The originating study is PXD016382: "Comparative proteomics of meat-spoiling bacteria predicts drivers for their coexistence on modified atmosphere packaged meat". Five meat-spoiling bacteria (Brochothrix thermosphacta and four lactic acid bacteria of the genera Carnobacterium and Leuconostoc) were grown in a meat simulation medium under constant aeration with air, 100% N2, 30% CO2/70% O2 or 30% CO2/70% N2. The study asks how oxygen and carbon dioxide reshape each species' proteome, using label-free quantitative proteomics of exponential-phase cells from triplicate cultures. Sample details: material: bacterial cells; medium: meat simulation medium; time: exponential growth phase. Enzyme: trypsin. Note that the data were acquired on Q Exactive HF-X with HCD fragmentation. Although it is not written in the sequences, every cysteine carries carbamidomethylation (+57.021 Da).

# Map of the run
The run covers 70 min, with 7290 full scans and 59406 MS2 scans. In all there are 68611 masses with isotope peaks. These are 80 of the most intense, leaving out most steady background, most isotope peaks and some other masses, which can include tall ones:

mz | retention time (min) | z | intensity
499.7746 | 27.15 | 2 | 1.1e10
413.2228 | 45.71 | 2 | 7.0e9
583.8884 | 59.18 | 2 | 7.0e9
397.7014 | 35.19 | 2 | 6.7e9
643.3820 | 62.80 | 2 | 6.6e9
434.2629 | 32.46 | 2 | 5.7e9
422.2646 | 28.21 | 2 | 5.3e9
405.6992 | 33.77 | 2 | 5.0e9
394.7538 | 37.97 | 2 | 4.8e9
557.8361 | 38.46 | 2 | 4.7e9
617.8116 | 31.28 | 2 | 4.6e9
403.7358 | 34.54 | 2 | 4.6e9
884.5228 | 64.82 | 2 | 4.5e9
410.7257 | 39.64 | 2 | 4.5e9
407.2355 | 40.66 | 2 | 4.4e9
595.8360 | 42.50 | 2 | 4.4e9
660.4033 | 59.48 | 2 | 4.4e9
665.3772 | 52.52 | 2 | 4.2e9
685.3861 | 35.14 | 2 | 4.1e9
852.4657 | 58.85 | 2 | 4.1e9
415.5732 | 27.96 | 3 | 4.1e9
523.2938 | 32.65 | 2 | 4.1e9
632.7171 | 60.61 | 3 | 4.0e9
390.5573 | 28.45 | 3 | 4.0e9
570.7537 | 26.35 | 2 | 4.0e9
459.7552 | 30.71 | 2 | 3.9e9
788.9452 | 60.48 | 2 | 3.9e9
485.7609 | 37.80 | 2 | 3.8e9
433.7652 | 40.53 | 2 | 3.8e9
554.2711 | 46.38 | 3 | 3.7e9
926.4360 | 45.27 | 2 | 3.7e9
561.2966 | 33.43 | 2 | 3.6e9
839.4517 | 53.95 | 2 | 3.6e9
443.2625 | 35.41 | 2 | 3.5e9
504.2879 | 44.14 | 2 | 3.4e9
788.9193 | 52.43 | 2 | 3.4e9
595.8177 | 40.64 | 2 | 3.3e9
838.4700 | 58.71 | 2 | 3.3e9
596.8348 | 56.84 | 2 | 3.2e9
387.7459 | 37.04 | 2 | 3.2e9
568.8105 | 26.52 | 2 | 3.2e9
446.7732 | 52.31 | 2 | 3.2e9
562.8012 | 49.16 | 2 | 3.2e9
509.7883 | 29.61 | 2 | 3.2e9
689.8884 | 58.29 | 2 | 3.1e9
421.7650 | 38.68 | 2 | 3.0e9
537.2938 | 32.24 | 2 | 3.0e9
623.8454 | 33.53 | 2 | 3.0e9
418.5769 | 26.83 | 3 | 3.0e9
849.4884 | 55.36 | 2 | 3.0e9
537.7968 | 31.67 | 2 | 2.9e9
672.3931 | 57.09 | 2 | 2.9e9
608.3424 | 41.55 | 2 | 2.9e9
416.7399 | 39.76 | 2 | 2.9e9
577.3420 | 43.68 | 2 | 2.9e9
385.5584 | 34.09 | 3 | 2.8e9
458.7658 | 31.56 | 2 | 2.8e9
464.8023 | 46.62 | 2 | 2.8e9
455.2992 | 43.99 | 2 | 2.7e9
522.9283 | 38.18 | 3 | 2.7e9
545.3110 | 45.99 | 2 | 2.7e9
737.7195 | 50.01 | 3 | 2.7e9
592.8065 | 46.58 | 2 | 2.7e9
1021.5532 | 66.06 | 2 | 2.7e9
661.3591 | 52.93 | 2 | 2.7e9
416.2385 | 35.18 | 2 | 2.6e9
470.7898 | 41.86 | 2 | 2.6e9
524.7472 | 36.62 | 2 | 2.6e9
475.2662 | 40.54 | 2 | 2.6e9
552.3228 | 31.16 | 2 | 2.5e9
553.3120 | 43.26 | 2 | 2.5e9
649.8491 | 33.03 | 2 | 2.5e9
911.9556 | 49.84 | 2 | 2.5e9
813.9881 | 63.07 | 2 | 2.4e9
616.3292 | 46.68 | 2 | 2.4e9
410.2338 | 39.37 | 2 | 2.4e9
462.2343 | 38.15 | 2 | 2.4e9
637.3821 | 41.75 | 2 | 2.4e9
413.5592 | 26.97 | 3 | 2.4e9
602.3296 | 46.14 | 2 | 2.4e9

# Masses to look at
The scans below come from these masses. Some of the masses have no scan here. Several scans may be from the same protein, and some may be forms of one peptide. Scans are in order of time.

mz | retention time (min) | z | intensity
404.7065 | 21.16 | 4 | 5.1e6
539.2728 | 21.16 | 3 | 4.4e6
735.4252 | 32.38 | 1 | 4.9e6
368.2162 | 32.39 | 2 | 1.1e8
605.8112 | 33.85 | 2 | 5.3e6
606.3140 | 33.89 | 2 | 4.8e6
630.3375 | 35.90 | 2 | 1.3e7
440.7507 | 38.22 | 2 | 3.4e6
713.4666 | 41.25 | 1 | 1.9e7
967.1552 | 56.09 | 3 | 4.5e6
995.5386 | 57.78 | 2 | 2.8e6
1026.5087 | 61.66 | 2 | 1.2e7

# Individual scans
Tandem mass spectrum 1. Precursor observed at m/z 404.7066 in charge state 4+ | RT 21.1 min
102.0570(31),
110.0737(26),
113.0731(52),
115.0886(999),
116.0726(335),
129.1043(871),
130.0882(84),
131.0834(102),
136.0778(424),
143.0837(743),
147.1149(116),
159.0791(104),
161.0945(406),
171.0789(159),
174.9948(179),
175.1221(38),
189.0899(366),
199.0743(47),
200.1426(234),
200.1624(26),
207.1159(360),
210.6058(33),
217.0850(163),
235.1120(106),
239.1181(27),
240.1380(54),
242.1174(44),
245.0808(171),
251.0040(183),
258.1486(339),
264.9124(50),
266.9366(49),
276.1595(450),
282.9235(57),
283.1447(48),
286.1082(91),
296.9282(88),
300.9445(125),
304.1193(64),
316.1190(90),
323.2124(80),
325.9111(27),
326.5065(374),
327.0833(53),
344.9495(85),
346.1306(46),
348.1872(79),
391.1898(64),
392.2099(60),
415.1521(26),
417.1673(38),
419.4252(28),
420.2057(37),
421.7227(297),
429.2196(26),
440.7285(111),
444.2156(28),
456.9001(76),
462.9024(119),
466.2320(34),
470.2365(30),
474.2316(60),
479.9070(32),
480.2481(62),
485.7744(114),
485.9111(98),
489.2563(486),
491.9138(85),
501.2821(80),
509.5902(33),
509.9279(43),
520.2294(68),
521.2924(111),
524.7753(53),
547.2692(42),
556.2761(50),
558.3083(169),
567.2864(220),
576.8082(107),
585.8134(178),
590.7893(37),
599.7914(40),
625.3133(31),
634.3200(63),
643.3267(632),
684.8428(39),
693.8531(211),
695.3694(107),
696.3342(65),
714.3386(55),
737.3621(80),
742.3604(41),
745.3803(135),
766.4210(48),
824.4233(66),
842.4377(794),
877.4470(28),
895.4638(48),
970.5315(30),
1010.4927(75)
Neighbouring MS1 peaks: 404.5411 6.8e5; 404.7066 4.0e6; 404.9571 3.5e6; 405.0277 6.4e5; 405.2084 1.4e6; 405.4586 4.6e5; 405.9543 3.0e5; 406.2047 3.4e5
Candidate: AASTDEAKPPKEDEK, secure, 99%
Annotation: imm. E 102.0570; a2 115.0886; y1-H2O 129.1043; y1-NH3 130.0882; int AS-CO 131.0834; b2 143.0837; y1 147.1149; int AS 159.0791; int ST-CO 161.0945; int ST-H2O 171.0789; int ST 189.0899; int TD-H2O 199.0743; int AK 200.1426; int TD 217.0850; int DE 245.0808; y2-H2O 258.1486; y2 276.1595; int STD-H2O 286.1082; int STD 304.1193; int DEA 316.1190; int KPP 323.2124; int TDE 346.1306; y3 391.1898; int TDEA 417.1673; y7++ 421.7227; y11+++ 429.2196; int DEAK 444.2156; y12+++ 462.9024; y8++ 485.7744; y13+++ 491.9138; y4 520.2294; y9++ 521.2924; int PPKED 567.2864; y10-H2O++ 576.8082; y10++ 585.8134; y11-H2O++ 634.3200; y11++ 643.3267; y12-H2O++ 684.8428; y12++ 693.8531; int PPKEDE 696.3342; y13++ 737.3621; y6 745.3803; y7-H2O 824.4233; y7 842.4377; y8 970.5315

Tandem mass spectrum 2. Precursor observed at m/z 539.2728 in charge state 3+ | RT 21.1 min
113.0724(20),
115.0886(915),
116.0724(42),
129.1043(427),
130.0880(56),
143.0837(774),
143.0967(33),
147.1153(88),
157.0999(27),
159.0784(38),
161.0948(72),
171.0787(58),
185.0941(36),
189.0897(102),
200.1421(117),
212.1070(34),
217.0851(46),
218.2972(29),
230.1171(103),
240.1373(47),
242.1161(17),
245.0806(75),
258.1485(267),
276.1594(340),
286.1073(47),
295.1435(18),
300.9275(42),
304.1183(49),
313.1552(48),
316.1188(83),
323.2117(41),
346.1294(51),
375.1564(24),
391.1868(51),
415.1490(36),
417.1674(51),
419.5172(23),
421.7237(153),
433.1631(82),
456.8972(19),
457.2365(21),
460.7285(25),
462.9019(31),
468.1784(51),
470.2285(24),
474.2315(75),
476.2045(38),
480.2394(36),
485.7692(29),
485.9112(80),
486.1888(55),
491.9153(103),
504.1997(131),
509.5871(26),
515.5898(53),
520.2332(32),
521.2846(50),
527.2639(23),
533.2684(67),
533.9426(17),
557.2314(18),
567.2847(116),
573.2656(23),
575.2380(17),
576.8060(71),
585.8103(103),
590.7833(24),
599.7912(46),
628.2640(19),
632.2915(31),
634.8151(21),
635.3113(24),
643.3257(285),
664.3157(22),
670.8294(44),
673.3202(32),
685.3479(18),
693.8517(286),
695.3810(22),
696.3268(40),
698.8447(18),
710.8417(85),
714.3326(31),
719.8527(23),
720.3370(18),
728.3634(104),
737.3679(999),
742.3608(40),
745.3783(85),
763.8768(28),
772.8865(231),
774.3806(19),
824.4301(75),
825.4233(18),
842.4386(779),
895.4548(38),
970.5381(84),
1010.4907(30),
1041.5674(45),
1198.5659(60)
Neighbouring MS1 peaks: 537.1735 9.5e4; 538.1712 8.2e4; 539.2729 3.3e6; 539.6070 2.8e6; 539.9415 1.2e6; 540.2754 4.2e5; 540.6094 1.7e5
The same neutral mass as scan 1, at another charge and at about the same time. Recurring here: scan 1's y8++, y9++, y10++, y11++, y12++, y12+++, y13++ and y13+++.
Candidate: AASTDEAKPPKEDEK, secure, 99%
Annotation: a2 115.0886; y1-H2O 129.1043; y1-NH3 130.0880; b2 143.0837; y1 147.1153; int AS 159.0784; int ST-CO 161.0948; int ST-H2O 171.0787; int ST 189.0897; int AK 200.1421; b3-H2O 212.1070; int TD 217.0851; b3 230.1171; int DE 245.0806; y2-H2O 258.1485; y2 276.1594; int STD-H2O 286.1073; int STD 304.1183; b4-H2O 313.1552; int DEA 316.1188; int KPP 323.2117; int TDE 346.1294; int ASTD 375.1564; y3 391.1868; int TDEA 417.1674; y7++ 421.7237; int STDE 433.1631; y12+++ 462.9019; int PKED 470.2285; y8++ 485.7692; y13+++ 491.9153; y14+++ 515.5898; y4 520.2332; y9++ 521.2846; prec-H2O+++ 533.2684; b6-H2O 557.2314; int PPKED 567.2847; b6 575.2380; y10-H2O++ 576.8060; y10++ 585.8103; b7-H2O 628.2640; y11-NH3++ 634.8151; y11-NH3++ iso1 635.3113; y11++ 643.3257; b13++ 670.8294; y12++ 693.8517; int PPKEDE 696.3268; y13-H2O++ 728.3634; y13++ 737.3679; y6 745.3783; y14-H2O++ 763.8768; y14++ 772.8865; b8 774.3806; y7-H2O 824.4301; y7 842.4386; y8 970.5381; y9 1041.5674

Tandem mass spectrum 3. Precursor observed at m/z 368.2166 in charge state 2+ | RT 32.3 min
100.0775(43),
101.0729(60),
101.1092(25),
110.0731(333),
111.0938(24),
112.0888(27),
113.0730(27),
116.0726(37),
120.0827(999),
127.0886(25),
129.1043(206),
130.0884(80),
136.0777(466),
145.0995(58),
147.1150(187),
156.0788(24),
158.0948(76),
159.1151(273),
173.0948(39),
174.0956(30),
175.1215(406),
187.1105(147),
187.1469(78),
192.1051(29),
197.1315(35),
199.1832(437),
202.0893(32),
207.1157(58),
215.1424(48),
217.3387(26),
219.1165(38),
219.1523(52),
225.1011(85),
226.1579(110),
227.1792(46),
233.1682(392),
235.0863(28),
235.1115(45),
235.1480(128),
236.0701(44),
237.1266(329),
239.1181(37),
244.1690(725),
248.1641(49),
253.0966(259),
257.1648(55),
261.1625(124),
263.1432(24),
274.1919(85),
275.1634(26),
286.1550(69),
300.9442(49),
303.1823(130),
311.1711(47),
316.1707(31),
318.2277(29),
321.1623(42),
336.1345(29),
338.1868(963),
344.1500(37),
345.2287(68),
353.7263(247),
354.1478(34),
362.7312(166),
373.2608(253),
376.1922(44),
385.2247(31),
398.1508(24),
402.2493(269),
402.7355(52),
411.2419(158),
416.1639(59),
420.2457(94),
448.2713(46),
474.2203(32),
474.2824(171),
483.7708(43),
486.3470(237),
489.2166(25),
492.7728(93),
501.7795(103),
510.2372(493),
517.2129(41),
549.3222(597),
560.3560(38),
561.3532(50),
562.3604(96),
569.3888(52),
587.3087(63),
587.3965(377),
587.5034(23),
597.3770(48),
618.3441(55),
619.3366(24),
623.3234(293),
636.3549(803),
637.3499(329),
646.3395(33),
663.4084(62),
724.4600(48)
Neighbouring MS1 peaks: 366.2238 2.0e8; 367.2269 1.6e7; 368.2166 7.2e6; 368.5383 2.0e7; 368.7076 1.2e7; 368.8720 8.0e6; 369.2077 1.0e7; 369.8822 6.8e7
Candidate: VSFGGLR, secure, 98%
Annotation: imm. R-NH3 112.0888; imm. F 120.0827; y1-NH3 158.0948; a2 159.1151; y1 175.1215; b2 187.1105; y5++ 275.1634; b3-H2O 316.1707; y3 345.2287; y4-NH3 385.2247; y4 402.2493; y5 549.3222; y6-H2O 618.3441; y6 636.3549

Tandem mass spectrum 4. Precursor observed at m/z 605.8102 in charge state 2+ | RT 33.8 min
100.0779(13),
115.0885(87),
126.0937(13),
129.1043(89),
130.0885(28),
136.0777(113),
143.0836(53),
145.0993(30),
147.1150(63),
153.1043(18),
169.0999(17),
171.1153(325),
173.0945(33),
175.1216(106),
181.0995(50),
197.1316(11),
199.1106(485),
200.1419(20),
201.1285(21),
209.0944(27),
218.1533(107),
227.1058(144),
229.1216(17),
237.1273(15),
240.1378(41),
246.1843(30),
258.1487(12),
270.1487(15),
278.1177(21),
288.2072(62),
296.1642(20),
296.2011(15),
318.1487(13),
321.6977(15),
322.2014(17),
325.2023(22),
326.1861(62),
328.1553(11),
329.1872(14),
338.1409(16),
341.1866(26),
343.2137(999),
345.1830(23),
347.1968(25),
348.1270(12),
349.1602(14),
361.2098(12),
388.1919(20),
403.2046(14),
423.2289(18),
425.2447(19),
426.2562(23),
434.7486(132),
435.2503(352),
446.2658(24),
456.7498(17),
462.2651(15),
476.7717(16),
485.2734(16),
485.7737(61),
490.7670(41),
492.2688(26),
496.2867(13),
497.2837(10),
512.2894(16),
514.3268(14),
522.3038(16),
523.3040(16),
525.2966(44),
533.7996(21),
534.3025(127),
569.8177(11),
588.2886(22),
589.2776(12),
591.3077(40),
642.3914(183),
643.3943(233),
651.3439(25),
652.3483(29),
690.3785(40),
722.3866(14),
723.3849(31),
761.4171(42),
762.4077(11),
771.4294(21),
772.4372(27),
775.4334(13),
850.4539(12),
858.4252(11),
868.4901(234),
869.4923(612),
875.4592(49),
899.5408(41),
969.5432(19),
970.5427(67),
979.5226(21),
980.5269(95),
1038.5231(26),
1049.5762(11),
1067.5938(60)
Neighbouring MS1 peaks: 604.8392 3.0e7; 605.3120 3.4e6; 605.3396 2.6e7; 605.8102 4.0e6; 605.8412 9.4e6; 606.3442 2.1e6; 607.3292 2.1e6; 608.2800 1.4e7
Candidate: ATYNAVETDVK, probable, 90%
Annotation: y1-H2O 129.1043; y1-NH3 130.0885; imm. Y 136.0777; a2 145.0993; y1 147.1150; b2 173.0945; y2 246.1843; b3-H2O 318.1487; y3 361.2098; y4 462.2651; y5 591.3077; y6 690.3785; y7 761.4171; y8-NH3 858.4252; y8 875.4592; y9 1038.5231
Likely also present: AAPTPEPVVEAK (2+), giving b2 143.0836; y2 218.1533; b3 240.1378; b4 341.1866; y3 347.1968; y4 446.2658; y6 642.3914; y8 868.4901; y9 969.5432

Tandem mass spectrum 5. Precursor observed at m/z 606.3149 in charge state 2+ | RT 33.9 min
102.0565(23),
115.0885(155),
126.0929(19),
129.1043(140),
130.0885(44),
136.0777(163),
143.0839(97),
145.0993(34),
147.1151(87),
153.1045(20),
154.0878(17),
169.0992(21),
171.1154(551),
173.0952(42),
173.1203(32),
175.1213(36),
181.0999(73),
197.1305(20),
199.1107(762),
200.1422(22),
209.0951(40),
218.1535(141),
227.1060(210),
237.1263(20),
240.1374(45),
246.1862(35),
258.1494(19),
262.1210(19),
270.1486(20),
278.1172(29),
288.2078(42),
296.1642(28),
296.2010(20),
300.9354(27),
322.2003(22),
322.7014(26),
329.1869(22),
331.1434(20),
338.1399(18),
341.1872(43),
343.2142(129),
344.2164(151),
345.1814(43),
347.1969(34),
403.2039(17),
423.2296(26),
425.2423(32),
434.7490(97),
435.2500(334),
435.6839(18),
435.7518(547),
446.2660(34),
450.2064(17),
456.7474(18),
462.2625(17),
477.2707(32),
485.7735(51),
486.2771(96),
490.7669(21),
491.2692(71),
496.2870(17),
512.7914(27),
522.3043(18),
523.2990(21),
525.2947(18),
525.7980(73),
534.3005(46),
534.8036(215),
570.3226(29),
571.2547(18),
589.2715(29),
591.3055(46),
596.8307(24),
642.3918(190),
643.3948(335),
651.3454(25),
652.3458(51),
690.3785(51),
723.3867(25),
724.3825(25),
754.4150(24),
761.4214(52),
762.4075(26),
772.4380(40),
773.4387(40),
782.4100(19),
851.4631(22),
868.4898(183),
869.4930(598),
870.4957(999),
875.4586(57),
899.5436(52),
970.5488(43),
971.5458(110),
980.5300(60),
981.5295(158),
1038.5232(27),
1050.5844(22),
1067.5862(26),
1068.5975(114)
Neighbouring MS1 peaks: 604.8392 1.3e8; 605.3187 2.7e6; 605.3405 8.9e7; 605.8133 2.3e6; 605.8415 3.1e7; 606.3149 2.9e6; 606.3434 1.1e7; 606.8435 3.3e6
Candidate: ATYNAVETDVK picked at isotope +1, probable, 90%
Annotation: imm. E 102.0565; y1-H2O 129.1043; y1-NH3 130.0885; imm. Y 136.0777; a2 145.0993; y1 147.1151; b2 173.0952; y2 246.1862; b4 450.2064; y4 462.2625; y5 591.3055; y6 690.3785; y7 761.4214; y8 875.4586; y9 1038.5232

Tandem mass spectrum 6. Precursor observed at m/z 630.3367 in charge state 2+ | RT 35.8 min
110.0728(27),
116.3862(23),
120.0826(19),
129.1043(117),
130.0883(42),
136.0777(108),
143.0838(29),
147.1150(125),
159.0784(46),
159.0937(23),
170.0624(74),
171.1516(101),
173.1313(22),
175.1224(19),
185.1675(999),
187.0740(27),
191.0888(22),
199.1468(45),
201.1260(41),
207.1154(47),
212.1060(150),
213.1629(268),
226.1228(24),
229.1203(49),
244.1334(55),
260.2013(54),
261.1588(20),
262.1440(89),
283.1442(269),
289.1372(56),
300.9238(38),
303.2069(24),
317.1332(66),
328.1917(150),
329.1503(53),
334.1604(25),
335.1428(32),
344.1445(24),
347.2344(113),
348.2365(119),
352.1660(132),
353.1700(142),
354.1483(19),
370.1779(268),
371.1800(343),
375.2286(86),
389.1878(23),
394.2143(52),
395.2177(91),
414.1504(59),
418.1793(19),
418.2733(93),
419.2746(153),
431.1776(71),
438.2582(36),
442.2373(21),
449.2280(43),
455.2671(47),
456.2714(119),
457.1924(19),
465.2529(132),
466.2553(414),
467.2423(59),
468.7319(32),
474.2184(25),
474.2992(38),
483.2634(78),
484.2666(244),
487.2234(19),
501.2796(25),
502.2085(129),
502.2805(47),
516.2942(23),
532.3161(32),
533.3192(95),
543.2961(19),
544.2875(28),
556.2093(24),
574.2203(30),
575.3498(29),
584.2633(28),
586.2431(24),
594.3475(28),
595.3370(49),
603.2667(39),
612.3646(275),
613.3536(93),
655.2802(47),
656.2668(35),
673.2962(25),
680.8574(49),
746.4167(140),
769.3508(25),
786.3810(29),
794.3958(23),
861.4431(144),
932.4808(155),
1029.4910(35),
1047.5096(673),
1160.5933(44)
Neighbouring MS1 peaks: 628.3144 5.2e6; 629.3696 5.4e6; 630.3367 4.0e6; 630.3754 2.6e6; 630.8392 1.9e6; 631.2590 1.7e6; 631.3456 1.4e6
Candidate: VIDADGNTVIDK, secure, 99%
Annotation: y1-H2O 129.1043; y1-NH3 130.0883; y1 147.1150; a2 185.1675; b2 213.1629; y2-H2O 244.1334; y2 262.1440; b3 328.1917; y3 375.2286; y4 474.2992; y5 575.3498; y7 746.4167; b8-NH3 769.3508; b8 786.3810; y8 861.4431; y9 932.4808; y10-H2O 1029.4910; y10 1047.5096; y11 1160.5933

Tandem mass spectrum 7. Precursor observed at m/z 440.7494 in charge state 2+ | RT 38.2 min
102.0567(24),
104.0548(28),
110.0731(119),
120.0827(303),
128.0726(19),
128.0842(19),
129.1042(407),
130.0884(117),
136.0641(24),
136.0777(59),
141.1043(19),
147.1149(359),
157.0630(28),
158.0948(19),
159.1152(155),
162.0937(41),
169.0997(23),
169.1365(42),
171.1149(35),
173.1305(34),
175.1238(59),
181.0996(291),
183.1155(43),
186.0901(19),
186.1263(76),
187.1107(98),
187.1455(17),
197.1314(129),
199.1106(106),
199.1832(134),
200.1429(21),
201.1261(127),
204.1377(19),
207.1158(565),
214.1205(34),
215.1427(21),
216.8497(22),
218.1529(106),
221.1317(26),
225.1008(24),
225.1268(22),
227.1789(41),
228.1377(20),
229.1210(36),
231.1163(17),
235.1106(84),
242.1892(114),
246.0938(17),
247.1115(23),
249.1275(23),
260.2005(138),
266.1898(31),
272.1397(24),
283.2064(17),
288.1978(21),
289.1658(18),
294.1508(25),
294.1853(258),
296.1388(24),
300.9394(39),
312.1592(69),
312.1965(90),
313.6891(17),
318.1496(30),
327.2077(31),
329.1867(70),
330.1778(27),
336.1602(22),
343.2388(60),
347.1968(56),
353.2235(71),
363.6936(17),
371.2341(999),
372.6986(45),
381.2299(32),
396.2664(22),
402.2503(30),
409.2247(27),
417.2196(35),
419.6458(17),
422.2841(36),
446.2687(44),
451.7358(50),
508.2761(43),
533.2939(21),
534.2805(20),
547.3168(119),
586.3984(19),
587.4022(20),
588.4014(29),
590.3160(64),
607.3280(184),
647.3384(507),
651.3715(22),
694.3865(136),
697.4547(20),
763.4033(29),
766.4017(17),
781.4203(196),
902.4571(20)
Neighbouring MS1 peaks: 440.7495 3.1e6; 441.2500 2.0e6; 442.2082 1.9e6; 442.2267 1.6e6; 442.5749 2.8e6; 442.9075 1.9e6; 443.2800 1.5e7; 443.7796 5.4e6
Candidate: VSFTVEAK, secure, 99%
Annotation: imm. E 102.0567; imm. F 120.0827; y1-H2O 129.1042; y1-NH3 130.0884; y1 147.1149; a2 159.1152; b2-H2O 169.0997; b2 187.1107; y2-H2O 200.1429; y2-NH3 201.1261; y2 218.1529; int SFT-H2O 318.1496; y3-H2O 329.1867; int SFT 336.1602; y3 347.1968; b4-H2O 417.2196; y4 446.2687; y5 547.3168; y6 694.3865; y7-H2O 763.4033; y7 781.4203

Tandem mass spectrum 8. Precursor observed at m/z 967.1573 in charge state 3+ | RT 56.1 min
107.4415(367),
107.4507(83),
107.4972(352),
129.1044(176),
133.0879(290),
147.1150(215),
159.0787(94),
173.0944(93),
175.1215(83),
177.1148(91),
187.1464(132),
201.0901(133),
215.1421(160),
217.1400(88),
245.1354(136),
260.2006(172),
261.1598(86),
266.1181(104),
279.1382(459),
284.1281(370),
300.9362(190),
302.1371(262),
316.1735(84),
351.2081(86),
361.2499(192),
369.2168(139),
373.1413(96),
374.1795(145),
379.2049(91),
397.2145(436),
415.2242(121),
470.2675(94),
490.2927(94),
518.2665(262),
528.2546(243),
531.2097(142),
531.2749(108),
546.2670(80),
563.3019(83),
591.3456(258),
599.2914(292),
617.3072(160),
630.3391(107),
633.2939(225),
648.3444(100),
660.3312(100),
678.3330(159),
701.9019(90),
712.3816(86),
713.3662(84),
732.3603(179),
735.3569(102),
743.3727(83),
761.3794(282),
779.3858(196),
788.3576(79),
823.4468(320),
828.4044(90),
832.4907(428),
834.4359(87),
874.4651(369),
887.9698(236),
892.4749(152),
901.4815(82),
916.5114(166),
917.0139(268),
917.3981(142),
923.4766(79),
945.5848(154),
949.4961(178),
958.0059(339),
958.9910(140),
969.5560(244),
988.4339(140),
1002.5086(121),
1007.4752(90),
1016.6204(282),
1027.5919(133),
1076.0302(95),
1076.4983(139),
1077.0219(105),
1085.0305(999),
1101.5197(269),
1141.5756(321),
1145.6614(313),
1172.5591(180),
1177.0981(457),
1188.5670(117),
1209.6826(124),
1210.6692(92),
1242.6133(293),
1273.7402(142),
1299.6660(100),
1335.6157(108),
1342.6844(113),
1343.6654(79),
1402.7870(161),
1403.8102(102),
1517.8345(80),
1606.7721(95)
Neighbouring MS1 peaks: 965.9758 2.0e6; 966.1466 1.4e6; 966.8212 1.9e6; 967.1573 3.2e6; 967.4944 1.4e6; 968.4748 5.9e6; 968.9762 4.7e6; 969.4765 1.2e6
Candidate: EATLMALPSQLHGDVFGEGNVVDEQNK picked at isotope +1, secure, 99%
Annotation: y1-H2O 129.1044; y1 147.1150; a2 173.0944; b2 201.0901; y2 261.1598; b3-H2O 284.1281; b3 302.1371; int LMA 316.1735; int ALPS 369.2168; int DEQ 373.1413; b4-H2O 397.2145; b4 415.2242; y4 518.2665; b5-H2O 528.2546; b5 546.2670; int PSQLH 563.3019; b6-H2O 599.2914; b6 617.3072; y5 633.2939; b7-H2O 712.3816; y6 732.3603; y9 1002.5086; y20-H2O++ 1076.0302; y20++ 1085.0305; y21++ 1141.5756; y22++ 1177.0981; y11 1188.5670; y23++ 1242.6133; y15 1606.7721

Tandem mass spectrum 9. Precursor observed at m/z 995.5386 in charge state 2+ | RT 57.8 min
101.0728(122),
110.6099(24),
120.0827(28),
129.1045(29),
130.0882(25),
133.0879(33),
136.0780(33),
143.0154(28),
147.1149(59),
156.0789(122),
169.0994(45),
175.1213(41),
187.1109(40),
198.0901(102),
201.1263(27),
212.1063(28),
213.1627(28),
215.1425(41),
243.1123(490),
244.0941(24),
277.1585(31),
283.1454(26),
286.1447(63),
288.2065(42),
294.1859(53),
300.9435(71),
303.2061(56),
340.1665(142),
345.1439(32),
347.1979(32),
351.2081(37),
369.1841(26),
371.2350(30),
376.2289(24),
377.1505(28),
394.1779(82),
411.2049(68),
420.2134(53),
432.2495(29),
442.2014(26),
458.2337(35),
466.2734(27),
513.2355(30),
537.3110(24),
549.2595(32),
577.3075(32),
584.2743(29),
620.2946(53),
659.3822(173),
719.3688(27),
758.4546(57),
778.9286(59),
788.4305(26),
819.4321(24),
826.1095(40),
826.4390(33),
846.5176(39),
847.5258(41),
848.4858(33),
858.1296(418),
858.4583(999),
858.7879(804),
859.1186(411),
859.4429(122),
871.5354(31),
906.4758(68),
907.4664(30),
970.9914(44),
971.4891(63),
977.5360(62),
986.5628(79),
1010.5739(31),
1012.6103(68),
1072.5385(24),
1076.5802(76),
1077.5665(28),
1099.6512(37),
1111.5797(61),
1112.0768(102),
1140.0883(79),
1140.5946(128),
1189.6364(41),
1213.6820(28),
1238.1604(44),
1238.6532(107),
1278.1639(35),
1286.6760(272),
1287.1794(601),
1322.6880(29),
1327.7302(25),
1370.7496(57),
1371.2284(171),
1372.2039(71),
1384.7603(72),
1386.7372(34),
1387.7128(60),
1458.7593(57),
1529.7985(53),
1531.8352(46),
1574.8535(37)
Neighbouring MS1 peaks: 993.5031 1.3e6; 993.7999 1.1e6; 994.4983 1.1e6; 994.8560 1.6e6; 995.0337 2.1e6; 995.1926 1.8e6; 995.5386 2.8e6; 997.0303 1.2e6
Candidate: LTDQFGNNLDLVGGLEGVK picked at isotope +1, probable, 90%
Annotation: imm. Q 101.0728; imm. F 120.0827; y1-H2O 129.1045; y1-NH3 130.0882; y1 147.1149; b2 215.1425; y3 303.2061; y4 432.2495; b4 458.2337; y7 659.3822; y8 758.4546; y9 871.5354; y10 986.5628; y11 1099.6512; y12 1213.6820; y13 1327.7302; y14 1384.7603; b13 1387.7128; y15 1531.8352

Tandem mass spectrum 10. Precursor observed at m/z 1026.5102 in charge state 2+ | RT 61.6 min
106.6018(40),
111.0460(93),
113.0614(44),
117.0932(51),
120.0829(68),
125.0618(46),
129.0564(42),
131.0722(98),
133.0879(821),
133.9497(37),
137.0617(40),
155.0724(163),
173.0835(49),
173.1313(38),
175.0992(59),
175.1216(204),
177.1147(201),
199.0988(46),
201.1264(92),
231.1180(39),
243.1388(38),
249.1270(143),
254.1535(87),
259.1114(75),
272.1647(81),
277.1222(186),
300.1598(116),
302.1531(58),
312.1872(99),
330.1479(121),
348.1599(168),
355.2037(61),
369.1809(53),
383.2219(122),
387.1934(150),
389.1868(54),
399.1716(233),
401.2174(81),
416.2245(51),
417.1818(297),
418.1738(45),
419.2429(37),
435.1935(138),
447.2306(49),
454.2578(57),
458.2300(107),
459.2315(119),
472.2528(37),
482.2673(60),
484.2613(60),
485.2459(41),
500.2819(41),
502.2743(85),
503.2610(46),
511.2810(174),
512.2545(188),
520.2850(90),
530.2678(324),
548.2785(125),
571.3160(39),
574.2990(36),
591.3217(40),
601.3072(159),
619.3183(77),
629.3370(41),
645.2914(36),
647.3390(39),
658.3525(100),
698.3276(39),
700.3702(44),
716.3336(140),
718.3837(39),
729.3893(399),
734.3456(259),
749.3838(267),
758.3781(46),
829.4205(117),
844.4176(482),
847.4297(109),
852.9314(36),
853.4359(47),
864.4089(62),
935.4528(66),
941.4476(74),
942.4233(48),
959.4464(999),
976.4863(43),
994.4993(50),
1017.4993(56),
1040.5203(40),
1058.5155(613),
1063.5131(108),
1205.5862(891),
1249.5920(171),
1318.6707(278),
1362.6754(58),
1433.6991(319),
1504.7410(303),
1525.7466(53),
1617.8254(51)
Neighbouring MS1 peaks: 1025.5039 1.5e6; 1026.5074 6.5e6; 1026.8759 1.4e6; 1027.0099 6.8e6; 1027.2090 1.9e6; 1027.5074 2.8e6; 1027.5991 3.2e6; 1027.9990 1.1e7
Candidate: unknown

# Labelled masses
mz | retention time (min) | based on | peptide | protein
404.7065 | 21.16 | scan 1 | AASTDEAKPPKEDEK | Gram-positive cocci surface proteins LPxTG domain-containing protein (A0A291BXI3)
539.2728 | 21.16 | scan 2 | AASTDEAKPPKEDEK | Gram-positive cocci surface proteins LPxTG domain-containing protein (A0A291BXI3)
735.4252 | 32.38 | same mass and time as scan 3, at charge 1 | VSFGGLR | Gram-positive cocci surface proteins LPxTG domain-containing protein (A0A291BXI3)
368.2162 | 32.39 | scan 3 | VSFGGLR | Gram-positive cocci surface proteins LPxTG domain-containing protein (A0A291BXI3)
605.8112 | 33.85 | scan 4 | ATYNAVETDVK | Gram-positive cocci surface proteins LPxTG domain-containing protein (A0A291BXI3)
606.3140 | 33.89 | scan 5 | ATYNAVETDVK picked at isotope +1 | Gram-positive cocci surface proteins LPxTG domain-containing protein (A0A291BXI3)
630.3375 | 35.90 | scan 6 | VIDADGNTVIDK | Gram-positive cocci surface proteins LPxTG domain-containing protein (A0A291BXI3)
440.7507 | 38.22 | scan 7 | VSFTVEAK | Gram-positive cocci surface proteins LPxTG domain-containing protein (A0A291BXI3)
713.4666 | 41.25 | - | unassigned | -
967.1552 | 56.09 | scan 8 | EATLMALPSQLHGDVFGEGNVVDEQNK picked at isotope +1 | Gram-positive cocci surface proteins LPxTG domain-containing protein (A0A291BXI3)
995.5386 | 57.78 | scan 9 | LTDQFGNNLDLVGGLEGVK picked at isotope +1 | Gram-positive cocci surface proteins LPxTG domain-containing protein (A0A291BXI3)
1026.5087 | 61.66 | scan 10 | unassigned | -

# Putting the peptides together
- Scans 1, 2, 3, 4, 5, 6, 7, 8 and 9: 7 peptides of Gram-positive cocci surface proteins LPxTG domain-containing protein (CNY62_05655, A0A291BXI3). These scans cover residues 102-128, 160-170, 194-208, 563-581, 1159-1165, 1888-1899 and 1936-1943 of its 2998 residues.